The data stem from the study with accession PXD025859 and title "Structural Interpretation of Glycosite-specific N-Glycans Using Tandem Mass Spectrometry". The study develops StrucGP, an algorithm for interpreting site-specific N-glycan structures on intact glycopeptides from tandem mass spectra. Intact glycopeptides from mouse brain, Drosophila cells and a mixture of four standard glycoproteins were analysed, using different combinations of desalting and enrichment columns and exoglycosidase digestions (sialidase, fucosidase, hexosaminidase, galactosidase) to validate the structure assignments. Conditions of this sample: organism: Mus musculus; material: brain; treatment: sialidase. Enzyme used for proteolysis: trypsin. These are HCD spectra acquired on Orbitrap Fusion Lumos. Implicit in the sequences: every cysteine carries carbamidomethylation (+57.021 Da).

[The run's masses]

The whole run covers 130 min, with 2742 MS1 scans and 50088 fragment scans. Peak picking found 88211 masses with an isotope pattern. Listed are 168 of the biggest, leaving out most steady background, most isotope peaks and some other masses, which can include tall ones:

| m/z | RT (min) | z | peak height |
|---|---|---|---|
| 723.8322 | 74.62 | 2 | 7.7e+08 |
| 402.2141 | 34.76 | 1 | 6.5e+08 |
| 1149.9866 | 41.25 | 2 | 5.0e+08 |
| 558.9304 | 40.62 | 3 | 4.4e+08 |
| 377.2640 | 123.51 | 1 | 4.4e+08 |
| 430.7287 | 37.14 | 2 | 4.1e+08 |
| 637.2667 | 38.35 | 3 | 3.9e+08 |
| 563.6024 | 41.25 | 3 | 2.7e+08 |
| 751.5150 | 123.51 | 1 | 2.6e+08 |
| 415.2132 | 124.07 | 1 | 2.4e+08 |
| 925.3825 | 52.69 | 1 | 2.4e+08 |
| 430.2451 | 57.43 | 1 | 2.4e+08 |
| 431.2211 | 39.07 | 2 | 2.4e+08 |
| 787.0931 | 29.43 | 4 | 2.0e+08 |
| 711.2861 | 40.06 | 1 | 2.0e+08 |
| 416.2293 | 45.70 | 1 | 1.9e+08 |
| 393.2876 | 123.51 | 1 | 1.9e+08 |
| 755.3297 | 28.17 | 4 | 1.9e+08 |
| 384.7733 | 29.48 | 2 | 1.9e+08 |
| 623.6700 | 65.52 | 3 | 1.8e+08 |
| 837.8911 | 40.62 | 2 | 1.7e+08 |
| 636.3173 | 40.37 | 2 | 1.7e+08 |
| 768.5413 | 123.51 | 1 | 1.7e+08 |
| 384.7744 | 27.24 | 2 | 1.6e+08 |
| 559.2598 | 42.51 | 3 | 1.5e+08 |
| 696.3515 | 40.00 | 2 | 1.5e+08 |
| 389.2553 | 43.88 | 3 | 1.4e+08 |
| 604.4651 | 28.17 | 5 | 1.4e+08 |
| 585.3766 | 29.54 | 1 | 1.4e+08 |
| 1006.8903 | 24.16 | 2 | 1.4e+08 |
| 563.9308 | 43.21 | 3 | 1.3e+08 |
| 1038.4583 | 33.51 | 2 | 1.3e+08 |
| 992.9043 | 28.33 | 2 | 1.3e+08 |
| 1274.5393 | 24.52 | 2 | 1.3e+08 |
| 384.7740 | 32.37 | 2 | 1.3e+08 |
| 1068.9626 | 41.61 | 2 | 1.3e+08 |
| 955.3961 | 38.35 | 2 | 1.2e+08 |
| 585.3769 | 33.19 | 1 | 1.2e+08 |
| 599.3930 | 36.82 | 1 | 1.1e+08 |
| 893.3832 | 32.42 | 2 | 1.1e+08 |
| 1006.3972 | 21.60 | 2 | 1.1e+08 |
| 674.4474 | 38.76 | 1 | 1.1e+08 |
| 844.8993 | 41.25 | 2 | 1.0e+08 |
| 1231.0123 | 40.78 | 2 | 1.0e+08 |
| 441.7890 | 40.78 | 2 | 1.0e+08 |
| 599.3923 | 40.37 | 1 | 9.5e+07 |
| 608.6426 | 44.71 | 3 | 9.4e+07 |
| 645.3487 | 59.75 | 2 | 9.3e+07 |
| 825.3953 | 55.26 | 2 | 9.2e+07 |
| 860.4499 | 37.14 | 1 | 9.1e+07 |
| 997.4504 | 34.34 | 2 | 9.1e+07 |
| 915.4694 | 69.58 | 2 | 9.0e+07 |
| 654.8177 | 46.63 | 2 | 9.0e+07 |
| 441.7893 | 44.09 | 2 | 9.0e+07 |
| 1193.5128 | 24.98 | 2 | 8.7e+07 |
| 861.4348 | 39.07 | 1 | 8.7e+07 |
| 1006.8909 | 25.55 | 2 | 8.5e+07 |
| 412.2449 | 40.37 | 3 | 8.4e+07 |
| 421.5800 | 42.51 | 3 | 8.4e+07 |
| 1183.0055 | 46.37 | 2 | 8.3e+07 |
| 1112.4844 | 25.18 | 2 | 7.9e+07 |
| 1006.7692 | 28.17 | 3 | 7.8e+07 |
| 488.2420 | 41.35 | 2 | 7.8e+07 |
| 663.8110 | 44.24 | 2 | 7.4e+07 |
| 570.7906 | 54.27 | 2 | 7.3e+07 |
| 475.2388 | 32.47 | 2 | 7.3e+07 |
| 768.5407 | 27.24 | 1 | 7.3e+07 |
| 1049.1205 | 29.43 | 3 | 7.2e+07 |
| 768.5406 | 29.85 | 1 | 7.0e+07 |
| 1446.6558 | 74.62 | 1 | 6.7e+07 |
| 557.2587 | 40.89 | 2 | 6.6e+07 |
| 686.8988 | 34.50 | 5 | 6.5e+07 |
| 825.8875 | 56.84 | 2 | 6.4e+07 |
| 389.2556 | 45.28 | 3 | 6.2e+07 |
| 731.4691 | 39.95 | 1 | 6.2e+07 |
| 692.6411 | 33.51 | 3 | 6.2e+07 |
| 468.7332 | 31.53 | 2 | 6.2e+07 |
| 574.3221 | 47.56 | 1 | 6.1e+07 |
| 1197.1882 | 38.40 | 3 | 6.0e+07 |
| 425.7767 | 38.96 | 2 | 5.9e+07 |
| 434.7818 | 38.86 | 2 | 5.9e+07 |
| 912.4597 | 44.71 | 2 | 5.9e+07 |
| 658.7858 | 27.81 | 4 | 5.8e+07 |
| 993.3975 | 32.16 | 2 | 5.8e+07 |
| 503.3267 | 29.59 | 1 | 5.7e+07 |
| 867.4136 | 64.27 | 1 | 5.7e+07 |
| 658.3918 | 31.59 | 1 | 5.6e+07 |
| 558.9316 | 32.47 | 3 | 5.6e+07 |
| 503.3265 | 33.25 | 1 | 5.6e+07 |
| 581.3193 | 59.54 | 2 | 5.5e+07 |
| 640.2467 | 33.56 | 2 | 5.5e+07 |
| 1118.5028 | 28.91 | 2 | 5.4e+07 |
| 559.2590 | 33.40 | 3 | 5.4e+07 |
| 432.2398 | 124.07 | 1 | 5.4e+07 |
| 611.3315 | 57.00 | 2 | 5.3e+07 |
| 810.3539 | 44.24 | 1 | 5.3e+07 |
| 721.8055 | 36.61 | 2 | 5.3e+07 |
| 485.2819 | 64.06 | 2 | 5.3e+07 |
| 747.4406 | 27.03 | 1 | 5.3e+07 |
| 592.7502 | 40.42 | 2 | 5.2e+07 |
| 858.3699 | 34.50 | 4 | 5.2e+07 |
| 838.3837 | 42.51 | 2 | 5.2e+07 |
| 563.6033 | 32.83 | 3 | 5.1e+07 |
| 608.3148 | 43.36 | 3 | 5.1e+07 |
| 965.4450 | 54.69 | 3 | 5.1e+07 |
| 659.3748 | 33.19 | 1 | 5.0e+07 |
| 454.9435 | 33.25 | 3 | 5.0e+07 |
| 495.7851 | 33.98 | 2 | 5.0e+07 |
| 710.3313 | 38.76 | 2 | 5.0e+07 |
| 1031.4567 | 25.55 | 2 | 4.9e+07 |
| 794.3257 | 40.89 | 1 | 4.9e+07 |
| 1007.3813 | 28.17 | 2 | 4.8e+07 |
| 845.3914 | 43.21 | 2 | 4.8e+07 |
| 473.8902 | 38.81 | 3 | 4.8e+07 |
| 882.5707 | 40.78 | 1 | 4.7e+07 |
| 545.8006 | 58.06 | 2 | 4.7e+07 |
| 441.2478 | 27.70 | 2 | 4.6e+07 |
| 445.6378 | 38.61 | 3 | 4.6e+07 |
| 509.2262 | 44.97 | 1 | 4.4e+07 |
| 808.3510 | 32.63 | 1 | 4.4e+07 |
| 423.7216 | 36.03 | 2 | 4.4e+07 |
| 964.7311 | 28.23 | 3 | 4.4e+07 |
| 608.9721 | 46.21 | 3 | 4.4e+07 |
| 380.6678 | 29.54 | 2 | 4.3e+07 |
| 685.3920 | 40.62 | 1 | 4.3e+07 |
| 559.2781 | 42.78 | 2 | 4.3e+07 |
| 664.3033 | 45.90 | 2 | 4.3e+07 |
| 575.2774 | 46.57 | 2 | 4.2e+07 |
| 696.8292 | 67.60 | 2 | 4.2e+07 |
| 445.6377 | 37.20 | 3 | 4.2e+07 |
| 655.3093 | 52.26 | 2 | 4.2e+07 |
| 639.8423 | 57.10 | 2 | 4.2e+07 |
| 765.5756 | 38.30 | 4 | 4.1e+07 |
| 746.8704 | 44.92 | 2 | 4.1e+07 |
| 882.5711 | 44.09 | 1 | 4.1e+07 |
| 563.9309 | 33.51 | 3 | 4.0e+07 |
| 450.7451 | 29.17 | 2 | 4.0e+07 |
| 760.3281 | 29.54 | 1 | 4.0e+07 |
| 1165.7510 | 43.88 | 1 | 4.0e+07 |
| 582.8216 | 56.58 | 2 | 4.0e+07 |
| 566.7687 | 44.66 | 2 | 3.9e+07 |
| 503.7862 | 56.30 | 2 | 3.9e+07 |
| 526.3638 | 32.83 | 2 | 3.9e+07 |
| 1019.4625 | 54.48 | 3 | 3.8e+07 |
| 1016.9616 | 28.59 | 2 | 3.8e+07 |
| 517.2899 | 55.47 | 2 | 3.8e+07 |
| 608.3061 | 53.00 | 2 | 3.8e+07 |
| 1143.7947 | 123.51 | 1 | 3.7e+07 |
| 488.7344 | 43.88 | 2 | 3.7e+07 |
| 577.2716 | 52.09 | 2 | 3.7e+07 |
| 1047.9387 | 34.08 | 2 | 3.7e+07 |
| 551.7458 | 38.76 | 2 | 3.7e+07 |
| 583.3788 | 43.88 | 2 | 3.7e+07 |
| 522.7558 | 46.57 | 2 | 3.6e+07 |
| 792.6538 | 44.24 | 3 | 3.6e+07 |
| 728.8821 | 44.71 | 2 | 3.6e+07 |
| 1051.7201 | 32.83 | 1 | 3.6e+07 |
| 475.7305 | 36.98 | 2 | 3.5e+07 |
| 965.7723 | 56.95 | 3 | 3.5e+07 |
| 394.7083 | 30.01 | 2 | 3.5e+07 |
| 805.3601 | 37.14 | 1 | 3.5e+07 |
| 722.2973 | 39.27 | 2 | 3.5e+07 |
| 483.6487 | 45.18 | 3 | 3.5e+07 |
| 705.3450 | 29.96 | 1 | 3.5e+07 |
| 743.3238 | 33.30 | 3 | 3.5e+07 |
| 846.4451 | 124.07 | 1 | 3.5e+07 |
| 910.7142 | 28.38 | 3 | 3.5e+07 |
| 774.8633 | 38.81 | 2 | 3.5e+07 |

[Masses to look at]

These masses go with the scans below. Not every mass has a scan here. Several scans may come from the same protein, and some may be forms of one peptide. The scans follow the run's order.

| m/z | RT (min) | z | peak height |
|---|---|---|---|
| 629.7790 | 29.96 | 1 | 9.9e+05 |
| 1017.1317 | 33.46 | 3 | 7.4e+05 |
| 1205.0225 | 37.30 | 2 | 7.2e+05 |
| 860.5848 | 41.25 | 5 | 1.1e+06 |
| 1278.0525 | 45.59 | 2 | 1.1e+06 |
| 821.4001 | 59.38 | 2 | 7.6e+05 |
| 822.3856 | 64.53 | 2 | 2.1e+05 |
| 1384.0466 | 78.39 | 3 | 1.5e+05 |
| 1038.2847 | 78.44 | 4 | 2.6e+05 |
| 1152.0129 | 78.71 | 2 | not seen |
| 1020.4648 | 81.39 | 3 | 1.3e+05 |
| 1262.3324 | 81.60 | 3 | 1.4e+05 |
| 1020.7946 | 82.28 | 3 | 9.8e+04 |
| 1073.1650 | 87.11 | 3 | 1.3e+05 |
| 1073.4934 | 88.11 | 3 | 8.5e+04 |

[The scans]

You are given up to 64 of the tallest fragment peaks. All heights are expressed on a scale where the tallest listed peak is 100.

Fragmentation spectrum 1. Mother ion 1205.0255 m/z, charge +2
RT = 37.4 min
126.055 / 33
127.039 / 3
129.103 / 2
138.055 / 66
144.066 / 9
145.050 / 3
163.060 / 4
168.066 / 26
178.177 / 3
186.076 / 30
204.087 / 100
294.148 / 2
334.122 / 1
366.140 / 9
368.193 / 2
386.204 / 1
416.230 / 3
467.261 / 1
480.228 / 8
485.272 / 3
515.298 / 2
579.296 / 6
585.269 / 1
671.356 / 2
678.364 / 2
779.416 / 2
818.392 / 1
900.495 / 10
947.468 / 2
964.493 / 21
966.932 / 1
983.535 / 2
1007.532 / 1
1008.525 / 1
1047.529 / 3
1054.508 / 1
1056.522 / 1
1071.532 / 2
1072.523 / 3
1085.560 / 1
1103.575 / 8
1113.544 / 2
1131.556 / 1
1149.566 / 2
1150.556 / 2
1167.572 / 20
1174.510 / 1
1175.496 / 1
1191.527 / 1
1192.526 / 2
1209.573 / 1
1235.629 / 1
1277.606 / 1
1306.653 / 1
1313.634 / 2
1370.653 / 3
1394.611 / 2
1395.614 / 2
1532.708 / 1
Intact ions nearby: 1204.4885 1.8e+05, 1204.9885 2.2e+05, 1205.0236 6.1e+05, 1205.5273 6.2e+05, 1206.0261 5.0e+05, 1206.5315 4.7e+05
ID: NATVVWM(ox)K with an N-glycan of about 1445 Da, composition not settled
Conf.: fairly confident
Protein: CD166 antigen (Alcam, Q61490)
Labelled peaks: 204.087: HexNAc oxonium, 138.055: HexNAc fragment oxonium, 186.076: HexNAc-H2O oxonium, 168.066: HexNAc-2H2O oxonium, 964.493: Y0+, 1167.572: Y1+, 366.140: HexHexNAc oxonium, 144.066: HexNAc fragment oxonium, 480.228: y3+, 579.296: y4+, 1370.653: Y2+, 485.272: b5+, 416.230: y3-CH4SO+, 515.298: y4-CH4SO+, 368.193: b4-H2O+, 779.416: y6+, 678.364: y5+, 671.356: b6+, 129.103: y1-H2O+, 1313.634: Y1+Fuc+, 294.148: y2+, 386.204: b4+, 818.392: b7+, 1532.708: Y3+, 334.122: internal WM(ox), 467.261: b5-H2O+

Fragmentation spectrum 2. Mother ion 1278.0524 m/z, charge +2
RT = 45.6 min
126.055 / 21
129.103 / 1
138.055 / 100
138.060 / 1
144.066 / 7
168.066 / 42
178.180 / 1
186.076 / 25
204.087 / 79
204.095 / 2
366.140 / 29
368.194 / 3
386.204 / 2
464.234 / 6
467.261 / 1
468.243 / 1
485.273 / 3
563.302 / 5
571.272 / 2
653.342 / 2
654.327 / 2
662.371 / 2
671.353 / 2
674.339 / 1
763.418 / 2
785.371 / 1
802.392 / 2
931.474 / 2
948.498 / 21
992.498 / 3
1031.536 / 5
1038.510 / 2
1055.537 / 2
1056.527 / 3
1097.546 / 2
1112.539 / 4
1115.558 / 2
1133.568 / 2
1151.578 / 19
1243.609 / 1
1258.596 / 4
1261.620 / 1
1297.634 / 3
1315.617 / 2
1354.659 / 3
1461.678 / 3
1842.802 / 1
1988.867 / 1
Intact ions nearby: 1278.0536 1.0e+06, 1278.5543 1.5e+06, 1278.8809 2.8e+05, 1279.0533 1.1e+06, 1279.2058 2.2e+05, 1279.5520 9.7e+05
ID: N(HexNAc4Hex4Fuc1)ATVVWMK
Conf.: fairly confident
Protein: CD166 antigen (Alcam, Q61490)
Labelled peaks: 138.055: HexNAc fragment oxonium, 204.087: HexNAc oxonium, 168.066: HexNAc-2H2O oxonium, 366.140: HexHexNAc oxonium, 186.076: HexNAc-H2O oxonium, 948.498: Y0+, 1151.578: Y1+, 144.066: HexNAc fragment oxonium, 464.234: y3+, 563.302: y4+, 1354.659: Y2+, 485.273: b5+, 1297.634: Y1+Fuc+, 368.194: b4-H2O+, 671.353: b6+, 386.204: b4+, 763.418: y6+, 662.371: y5+, 653.342: b6-H2O+, 802.392: b7+, 654.327: b6-NH3+, 467.261: b5-H2O+, 129.103: y1-H2O+, 785.371: b7-NH3+, 468.243: b5-NH3+

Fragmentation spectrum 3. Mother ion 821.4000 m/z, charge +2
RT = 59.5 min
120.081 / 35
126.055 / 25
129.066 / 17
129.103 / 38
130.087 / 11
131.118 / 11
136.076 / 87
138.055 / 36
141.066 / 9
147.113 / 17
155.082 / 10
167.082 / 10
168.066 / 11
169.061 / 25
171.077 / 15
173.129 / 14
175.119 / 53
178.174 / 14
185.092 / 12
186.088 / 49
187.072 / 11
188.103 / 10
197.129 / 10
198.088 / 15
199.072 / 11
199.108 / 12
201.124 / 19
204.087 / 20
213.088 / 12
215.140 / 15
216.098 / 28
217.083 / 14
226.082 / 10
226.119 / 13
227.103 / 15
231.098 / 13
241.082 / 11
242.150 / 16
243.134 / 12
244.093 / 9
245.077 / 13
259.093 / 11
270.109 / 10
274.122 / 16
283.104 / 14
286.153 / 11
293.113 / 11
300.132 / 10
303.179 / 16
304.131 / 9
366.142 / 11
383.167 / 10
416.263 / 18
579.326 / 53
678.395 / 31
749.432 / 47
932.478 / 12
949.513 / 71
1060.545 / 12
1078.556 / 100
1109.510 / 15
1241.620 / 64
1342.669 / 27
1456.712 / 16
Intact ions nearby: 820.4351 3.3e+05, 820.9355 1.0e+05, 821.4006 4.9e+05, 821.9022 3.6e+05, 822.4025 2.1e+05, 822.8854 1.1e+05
ID: GQNTYEEAAVYIQR
Conf.: confident
Protein: Guanine nucleotide-binding protein G(z) subunit alpha (Gnaz, O70443)
Labelled peaks: 1078.556: y9+, 136.076: imm(Y), 949.513: y8+, 1241.620: y10+, 579.326: y4+, 175.119: y1+, 186.088: b2+, 749.432: y6+, 678.395: y5+, 216.098: internal NT, 1342.669: y11+, 169.061: b2-NH3+, 416.263: y3+, 303.179: y2+, 242.150: internal IQ, 1456.712: y12+, 198.088: internal NT-H2O, 283.104: b3-NH3+, 231.098: internal EE-CO, 1060.545: y9-H2O+, 932.478: y8-NH3+, 286.153: y2-NH3+, 259.093: internal EE, 241.082: internal EE-H2O, 293.113: internal YE, 300.132: b3+, 188.103: internal NT-CO, 383.167: b4-H2O+

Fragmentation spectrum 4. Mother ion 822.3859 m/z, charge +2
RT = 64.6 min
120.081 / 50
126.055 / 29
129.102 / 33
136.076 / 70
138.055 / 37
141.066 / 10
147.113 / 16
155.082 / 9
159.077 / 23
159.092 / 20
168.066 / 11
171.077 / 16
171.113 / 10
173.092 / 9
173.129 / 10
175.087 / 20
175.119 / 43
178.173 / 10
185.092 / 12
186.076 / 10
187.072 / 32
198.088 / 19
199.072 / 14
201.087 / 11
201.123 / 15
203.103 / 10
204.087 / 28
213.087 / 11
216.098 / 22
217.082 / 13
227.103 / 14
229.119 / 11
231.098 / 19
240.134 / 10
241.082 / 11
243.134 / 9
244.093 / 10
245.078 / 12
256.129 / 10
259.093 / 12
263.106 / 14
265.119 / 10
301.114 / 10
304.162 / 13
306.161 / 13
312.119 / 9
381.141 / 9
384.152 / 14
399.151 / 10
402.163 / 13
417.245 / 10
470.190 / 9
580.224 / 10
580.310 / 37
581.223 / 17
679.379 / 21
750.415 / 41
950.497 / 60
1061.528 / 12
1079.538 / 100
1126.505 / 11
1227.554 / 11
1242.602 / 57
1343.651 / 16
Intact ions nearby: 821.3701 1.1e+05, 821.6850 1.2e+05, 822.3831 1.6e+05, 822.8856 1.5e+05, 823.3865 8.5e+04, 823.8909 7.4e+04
ID: GQ(deam)NTYEEAAVYIQ(deam)R
Conf.: confident
Protein: Guanine nucleotide-binding protein G(z) subunit alpha (Gnaz, O70443)
Labelled peaks: 1079.538: y9+, 136.076: imm(Y), 950.497: y8+, 1242.602: y10+, 175.119: y1+, 750.415: y6+, 580.310: y4+, 187.072: b2+, 159.077: a2+, 216.098: internal NT, 679.379: y5+, 231.098: internal EE-CO, 198.088: internal NT-H2O, 1343.651: y11+, 384.152: b4-H2O+, 402.163: b4+, 304.162: y2+, 259.093: internal EE, 1061.528: y9-H2O+, 241.082: internal EE-H2O, 201.087: internal EA, 301.114: b3+, 244.093: internal Q(deam)N, 171.113: internal AV, 417.245: y3+, 265.119: internal TY, 173.092: internal EA-CO, 243.134: internal IQ(deam)

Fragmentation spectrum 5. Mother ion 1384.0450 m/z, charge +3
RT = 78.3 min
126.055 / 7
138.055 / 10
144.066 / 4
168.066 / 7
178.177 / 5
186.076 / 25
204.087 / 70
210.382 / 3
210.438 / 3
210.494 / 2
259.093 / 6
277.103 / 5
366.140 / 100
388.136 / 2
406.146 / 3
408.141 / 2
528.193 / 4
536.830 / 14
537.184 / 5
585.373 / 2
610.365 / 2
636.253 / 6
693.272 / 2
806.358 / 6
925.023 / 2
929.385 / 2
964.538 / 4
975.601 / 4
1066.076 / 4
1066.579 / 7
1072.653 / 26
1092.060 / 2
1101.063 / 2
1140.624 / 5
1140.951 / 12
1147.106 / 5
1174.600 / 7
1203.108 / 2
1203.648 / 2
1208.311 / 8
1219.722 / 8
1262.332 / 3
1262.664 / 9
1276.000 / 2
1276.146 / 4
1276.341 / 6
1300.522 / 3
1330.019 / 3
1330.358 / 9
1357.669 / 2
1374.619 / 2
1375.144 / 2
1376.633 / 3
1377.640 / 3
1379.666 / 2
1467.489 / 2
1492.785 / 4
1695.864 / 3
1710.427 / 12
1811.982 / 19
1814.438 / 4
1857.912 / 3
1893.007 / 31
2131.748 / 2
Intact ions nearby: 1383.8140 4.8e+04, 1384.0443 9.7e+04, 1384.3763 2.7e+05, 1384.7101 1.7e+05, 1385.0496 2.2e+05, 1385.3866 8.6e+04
ID: not identified

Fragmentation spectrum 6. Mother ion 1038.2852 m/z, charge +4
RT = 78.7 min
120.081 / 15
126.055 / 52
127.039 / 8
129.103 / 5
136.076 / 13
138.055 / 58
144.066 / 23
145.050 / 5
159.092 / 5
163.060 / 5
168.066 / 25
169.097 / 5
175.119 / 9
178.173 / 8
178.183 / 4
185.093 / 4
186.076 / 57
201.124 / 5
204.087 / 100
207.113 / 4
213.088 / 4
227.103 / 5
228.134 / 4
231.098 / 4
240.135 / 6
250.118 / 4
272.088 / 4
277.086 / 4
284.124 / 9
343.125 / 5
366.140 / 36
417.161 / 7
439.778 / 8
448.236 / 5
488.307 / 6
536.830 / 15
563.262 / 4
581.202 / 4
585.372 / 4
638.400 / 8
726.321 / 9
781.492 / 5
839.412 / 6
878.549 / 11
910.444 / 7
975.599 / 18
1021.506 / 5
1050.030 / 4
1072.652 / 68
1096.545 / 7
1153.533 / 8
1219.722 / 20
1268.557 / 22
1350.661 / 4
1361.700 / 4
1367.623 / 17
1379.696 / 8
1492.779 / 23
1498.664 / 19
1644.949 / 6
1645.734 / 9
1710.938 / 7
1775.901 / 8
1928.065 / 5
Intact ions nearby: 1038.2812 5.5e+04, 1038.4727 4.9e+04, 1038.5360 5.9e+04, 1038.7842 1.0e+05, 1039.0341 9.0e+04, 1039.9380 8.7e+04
ID: no reliable match

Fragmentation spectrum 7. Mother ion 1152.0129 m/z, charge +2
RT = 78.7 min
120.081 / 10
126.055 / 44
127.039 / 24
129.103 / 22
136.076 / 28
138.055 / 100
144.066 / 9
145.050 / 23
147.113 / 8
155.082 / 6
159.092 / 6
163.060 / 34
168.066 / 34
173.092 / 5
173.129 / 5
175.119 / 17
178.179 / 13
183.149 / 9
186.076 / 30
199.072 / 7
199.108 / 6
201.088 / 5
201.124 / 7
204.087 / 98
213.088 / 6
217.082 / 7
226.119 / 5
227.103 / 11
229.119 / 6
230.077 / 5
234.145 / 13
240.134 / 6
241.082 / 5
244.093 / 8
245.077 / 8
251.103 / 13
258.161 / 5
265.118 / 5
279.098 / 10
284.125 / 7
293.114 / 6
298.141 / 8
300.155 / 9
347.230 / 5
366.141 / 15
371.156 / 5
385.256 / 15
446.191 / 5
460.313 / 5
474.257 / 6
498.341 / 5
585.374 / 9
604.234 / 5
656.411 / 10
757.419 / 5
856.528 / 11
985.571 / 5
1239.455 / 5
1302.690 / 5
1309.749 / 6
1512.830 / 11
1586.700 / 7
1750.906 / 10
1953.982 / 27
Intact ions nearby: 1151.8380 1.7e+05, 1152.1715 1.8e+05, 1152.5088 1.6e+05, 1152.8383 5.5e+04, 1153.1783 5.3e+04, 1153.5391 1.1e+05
ID: SSEYHLEDNAAYYLN(deam)DLER
Conf.: doubtful
Alternative assignments: SSEYHLEDN(deam)AAYYLNDLER - doubtful
Protein: Guanine nucleotide-binding protein G(z) subunit alpha (Gnaz, O70443), if the peptide is right
Labelled peaks under the best match: 136.076: imm(Y), 175.119: y1+, 1586.700: y13+, 604.234: b5+

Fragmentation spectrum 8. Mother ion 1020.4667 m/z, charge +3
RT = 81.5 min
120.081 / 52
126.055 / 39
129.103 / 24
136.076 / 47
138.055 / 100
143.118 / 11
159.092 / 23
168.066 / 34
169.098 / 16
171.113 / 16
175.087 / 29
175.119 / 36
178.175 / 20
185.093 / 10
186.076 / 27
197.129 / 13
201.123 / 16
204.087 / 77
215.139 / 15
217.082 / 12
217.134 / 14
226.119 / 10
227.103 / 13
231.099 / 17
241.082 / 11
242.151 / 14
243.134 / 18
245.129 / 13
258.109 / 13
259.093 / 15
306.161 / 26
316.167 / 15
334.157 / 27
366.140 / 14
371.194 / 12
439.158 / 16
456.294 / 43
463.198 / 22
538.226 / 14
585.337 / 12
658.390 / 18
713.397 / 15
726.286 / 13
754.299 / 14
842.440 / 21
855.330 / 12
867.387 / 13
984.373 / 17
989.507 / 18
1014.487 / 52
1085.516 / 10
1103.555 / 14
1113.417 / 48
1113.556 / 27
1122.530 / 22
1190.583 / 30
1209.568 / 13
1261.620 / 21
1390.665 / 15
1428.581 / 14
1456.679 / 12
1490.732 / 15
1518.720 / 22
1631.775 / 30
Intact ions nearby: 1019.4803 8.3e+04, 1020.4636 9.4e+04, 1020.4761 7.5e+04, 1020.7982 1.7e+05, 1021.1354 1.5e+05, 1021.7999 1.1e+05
ID: DHGEVGMEEEPFALGAEASNFQ(deam)QEPIAR
Conf.: fairly confident
Protein: Synaptopodin (Synpo, Q8CC35)
Labelled peaks: 120.081: imm(F), 1113.417: b10+, 456.294: y4+, 175.119: y1+, 1190.583: y10+, 1518.720: y14+, 1261.620: y11+, 842.440: y7+, 989.507: y8+, 984.373: b9+, 439.158: b4+, 1390.665: y12+, 316.167: internal PFA, 713.397: y6+, 1428.581: b13+, 242.151: internal ALG, 1103.555: y9+, 538.226: b5+, 726.286: b7+, 258.109: internal GAE, 585.337: y5+, 855.330: b8+, 371.194: internal LGAE

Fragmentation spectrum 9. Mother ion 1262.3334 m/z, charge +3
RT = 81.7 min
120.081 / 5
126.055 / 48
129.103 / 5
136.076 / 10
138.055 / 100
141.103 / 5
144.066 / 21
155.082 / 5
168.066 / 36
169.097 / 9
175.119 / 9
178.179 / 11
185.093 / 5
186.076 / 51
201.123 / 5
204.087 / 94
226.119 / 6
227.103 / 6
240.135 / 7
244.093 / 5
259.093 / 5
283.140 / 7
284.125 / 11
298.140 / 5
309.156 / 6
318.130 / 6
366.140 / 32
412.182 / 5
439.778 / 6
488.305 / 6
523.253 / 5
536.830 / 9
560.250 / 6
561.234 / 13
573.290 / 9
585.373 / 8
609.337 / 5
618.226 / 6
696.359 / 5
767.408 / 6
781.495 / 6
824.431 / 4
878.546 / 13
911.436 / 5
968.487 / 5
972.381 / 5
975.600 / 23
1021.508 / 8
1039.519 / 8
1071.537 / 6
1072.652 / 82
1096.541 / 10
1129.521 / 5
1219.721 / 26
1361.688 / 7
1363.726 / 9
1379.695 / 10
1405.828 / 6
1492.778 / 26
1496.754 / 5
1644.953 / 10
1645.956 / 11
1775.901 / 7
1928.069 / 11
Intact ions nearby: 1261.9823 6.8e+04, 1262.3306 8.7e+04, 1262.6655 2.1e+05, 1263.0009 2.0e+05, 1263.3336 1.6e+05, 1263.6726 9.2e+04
ID: unidentified

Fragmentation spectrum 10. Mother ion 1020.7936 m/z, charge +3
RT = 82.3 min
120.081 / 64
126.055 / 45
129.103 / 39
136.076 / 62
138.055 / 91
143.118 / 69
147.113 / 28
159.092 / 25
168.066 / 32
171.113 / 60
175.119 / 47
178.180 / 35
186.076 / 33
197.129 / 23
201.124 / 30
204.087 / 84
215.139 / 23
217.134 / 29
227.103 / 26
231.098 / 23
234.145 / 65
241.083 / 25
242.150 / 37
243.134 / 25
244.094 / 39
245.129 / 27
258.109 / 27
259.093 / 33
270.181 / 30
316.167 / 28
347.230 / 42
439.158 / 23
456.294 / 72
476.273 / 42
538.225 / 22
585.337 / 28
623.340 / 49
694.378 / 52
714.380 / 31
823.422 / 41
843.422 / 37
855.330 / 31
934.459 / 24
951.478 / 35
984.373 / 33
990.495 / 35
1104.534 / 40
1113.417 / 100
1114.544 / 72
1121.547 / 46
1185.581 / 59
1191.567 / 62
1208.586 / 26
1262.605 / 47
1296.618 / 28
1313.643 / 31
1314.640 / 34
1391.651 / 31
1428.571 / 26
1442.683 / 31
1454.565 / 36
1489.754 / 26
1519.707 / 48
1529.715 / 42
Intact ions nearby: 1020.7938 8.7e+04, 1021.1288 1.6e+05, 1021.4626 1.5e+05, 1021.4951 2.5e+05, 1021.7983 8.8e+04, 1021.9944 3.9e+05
Compared with scan 8, this peptide measures about 0.98 Da heavier. Recurring here: scan 8's b5+, b8+, b9+, b10+, b13+, y1+, y4+ and y5+. Moved by the same mass: that scan's y6+ to 714.380, y7+ to 843.422, y8+ to 990.495, y9+ to 1104.534, y10+ to 1191.567.
ID: DHGEVGMEEEPFALGAEASNFQ(deam)Q(deam)EPIAR
Conf.: confident
Protein: Synaptopodin (Synpo, Q8CC35)
Labelled peaks: 1113.417: b10+, 456.294: y4+, 120.081: imm(F), 1191.567: y10+, 1519.707: y14+, 1262.605: y11+, 175.119: y1+, 1104.534: y9+, 843.422: y7+, 242.150: internal ALG, 990.495: y8+, 984.373: b9+, 1391.651: y12+, 714.380: y6+, 855.330: b8+, 585.337: y5+, 316.167: internal PFA, 258.109: internal GAE, 1428.571: b13+, 439.158: b4+, 538.225: b5+

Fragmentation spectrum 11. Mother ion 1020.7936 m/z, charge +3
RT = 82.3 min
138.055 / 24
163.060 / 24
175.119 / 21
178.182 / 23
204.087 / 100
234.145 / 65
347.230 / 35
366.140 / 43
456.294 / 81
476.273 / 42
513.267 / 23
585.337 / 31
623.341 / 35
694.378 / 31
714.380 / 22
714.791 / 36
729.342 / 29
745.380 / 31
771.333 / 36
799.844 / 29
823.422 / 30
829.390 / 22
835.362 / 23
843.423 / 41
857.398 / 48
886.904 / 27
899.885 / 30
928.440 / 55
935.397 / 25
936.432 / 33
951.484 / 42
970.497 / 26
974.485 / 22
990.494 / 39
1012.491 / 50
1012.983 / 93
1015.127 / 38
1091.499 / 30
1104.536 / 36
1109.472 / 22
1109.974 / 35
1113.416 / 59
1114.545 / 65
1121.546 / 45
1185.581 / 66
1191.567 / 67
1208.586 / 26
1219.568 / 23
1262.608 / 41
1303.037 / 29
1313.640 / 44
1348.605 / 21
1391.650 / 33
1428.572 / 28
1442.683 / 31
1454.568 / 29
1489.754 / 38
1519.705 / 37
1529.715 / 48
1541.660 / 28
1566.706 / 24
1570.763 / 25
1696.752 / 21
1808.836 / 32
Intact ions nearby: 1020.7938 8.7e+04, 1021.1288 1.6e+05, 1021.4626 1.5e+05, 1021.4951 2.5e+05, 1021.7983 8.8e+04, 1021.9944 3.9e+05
Same precursor as scan 10 and at about the same time. Recurring here: scan 10's y6+, y7+, y8+, y9+, y10+, y11+, y12+ and y14+.
ID: DHGEVGMEEEPFALGAEASNFQ(deam)Q(deam)EPIAR
Conf.: confident
Protein: Synaptopodin (Synpo, Q8CC35)
Labelled peaks: 456.294: y4+, 1191.567: y10+, 1113.416: b10+, 843.423: y7+, 1262.608: y11+, 990.494: y8+, 1519.705: y14+, 714.791: b13++, 771.333: b14++, 1104.536: y9+, 1109.974: b21++ 13C, 1391.650: y12+, 585.337: y5+, 899.885: b17++, 1303.037: b24++, 799.844: b15++, 1541.660: b14+, 1428.572: b13+, 935.397: b18++, 835.362: b16++, 714.380: y6+, 974.485: y18++, 1109.472: b21++, 175.119: y1+

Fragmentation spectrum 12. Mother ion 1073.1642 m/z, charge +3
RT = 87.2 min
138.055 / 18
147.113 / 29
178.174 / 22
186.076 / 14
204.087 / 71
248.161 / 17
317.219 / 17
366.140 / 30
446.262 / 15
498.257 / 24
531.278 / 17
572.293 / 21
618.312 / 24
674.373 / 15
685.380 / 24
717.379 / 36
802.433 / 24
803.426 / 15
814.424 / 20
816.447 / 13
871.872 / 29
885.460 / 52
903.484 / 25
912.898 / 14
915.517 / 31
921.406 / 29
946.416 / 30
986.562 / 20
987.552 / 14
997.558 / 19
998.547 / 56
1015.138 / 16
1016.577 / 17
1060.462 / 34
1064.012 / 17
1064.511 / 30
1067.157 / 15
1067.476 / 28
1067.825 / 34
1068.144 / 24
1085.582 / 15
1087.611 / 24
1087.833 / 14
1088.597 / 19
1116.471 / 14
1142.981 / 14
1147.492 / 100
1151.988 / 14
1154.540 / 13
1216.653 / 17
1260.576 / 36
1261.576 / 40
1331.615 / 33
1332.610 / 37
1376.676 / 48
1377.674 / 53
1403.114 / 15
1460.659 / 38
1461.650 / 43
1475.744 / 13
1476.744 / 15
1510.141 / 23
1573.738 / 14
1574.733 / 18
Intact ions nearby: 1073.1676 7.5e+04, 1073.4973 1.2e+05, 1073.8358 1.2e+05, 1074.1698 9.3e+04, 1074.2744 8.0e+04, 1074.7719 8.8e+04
ID: SSPSFSSLHYQ(deam)DAGNYVCETALQEVEGLK
Conf.: tentative
Alternative assignments: SSPSFSSLHYQDAGN(deam)YVCETALQEVEGLK - doubtful
Protein: CD166 antigen (Alcam, Q61490), if the peptide is right
Labelled peaks under the best match: 1377.674: y12+ 13C, 1376.676: y12+, 915.517: y8+, 871.872: b16++, 921.406: b17++, 147.113: y1+, 802.433: y7+, 1087.611: y10+, 986.562: y9+, 317.219: y3+, 1216.653: y11+, 1015.138: y27+++, 1476.744: y13+ 13C, 1067.157: precursor-H2O+++, 446.262: y4+, 674.373: y6+, 1151.988: b21++, 1116.471: b20++, 912.898: b17-NH3++, 1142.981: b21-H2O++, 1475.744: y13+

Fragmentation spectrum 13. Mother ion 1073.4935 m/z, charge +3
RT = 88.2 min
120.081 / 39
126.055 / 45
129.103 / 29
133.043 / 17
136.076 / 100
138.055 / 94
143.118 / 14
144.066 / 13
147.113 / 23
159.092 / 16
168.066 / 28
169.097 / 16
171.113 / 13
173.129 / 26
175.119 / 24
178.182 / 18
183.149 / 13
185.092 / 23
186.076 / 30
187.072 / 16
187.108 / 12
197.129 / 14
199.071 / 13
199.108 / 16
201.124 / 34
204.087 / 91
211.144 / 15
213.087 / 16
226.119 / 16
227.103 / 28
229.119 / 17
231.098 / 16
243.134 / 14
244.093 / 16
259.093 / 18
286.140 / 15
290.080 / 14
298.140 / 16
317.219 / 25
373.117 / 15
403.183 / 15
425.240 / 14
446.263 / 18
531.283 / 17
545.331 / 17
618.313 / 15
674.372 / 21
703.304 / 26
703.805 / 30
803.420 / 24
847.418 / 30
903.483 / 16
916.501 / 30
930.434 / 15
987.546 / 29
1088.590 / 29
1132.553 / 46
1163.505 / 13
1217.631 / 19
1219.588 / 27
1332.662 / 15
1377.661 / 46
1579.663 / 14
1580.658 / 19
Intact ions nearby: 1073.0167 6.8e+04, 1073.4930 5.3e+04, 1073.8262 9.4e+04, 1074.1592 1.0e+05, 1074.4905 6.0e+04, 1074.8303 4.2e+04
ID: SSPSFSSLHYQDAGN(deam)YVCETALQ(deam)EVEGLK
Conf.: tentative
Alternative assignments: SSPSFSSLHYQ(deam)DAGNYVCETALQ(deam)EVEGLK - doubtful; SSPSFSSLHYQDAGNYVCETALQ(deam)EVEGLK isolated at M+1 - doubtful
Protein: CD166 antigen (Alcam, Q61490)
Labelled peaks under the best match: 136.076: imm(Y), 1377.661: y12+, 120.081: imm(F), 916.501: y8+, 987.546: y9+, 1088.590: y10+, 129.103: y1-H2O+, 317.219: y3+, 803.420: y7+, 147.113: y1+, 674.372: y6+, 1580.658: b15+ 13C, 1217.631: y11+, 446.263: y4+, 133.043: imm(C(cam)), 545.331: y5+, 244.093: internal DAG, 930.434: b9+, 286.140: internal VEG, 1579.663: b15+

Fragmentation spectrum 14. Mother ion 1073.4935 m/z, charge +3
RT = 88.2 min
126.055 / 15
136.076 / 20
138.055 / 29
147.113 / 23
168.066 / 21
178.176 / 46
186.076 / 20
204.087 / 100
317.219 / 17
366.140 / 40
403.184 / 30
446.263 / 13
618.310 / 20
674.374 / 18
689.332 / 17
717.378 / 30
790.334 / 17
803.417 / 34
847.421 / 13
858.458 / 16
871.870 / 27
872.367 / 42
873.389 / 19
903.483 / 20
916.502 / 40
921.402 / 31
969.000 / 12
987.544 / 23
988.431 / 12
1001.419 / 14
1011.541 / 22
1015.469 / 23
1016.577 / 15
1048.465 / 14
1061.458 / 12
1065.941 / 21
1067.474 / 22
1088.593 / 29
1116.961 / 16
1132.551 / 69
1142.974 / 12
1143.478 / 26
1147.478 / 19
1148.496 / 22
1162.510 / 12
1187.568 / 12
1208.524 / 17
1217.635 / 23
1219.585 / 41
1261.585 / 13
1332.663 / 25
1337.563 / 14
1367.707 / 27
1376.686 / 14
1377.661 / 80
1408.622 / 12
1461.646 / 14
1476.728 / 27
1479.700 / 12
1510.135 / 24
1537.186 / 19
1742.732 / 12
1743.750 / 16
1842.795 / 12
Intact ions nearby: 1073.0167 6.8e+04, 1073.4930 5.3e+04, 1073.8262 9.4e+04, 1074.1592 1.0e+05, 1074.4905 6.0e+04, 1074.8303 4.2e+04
ID: SSPSFSSLHYQ(deam)DAGNYVCETALQ(deam)EVEGLK
Conf.: fairly confident
Protein: CD166 antigen (Alcam, Q61490)
Labelled peaks: 1377.661: y12+, 872.367: b16++ 13C, 916.502: y8+, 803.417: y7+, 921.402: b17++, 1088.593: y10+, 871.870: b16++, 1476.728: y13+, 1143.478: b21-NH3++, 147.113: y1+, 987.544: y9+, 1015.469: y27+++, 1217.635: y11+, 1067.474: precursor-H2O+++, 1065.941: b19++, 136.076: imm(Y), 674.374: y6+, 689.332: y12++, 1208.524: b22++, 790.334: b15++, 317.219: y3+, 1743.750: b16+ 13C, 1337.563: b12+, 1001.419: b18++, 446.263: y4+, 1261.585: y22-NH3++, 1742.732: b16+, 1142.974: b21-H2O++

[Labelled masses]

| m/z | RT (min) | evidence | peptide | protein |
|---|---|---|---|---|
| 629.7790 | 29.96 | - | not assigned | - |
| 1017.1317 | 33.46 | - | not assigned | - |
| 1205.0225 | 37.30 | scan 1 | NATVVWM(ox)K, glycosylated (about 1445 Da of glycan, composition uncertain) | Alcam |
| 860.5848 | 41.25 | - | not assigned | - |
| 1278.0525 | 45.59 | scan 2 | N(HexNAc4Hex4Fuc1)ATVVWMK | Alcam |
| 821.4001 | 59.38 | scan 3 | GQNTYEEAAVYIQR | Gnaz |
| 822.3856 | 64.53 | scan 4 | GQ(deam)NTYEEAAVYIQ(deam)R | Gnaz |
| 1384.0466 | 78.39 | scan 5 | not assigned | - |
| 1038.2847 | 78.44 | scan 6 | not assigned | - |
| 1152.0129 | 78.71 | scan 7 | SSEYHLEDNAAYYLN(deam)DLER (only a guess) | Gnaz, if the peptide is right |
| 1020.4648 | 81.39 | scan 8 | DHGEVGMEEEPFALGAEASNFQ(deam)QEPIAR | Synpo |
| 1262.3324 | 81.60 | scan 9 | not assigned | - |
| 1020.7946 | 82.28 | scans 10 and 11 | DHGEVGMEEEPFALGAEASNFQ(deam)Q(deam)EPIAR | Synpo |
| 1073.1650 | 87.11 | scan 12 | SSPSFSSLHYQ(deam)DAGNYVCETALQEVEGLK (only a guess) | Alcam, if the peptide is right |
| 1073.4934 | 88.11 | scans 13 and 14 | SSPSFSSLHYQ(deam)DAGNYVCETALQ(deam)EVEGLK | Alcam |

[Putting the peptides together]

- Scans 1, 2, 13 and 14: 2 peptides of CD166 antigen (Alcam, Q61490). These scans cover residues 361-368 and 375-403 of its 583 residues. Scan 12 may belong here too.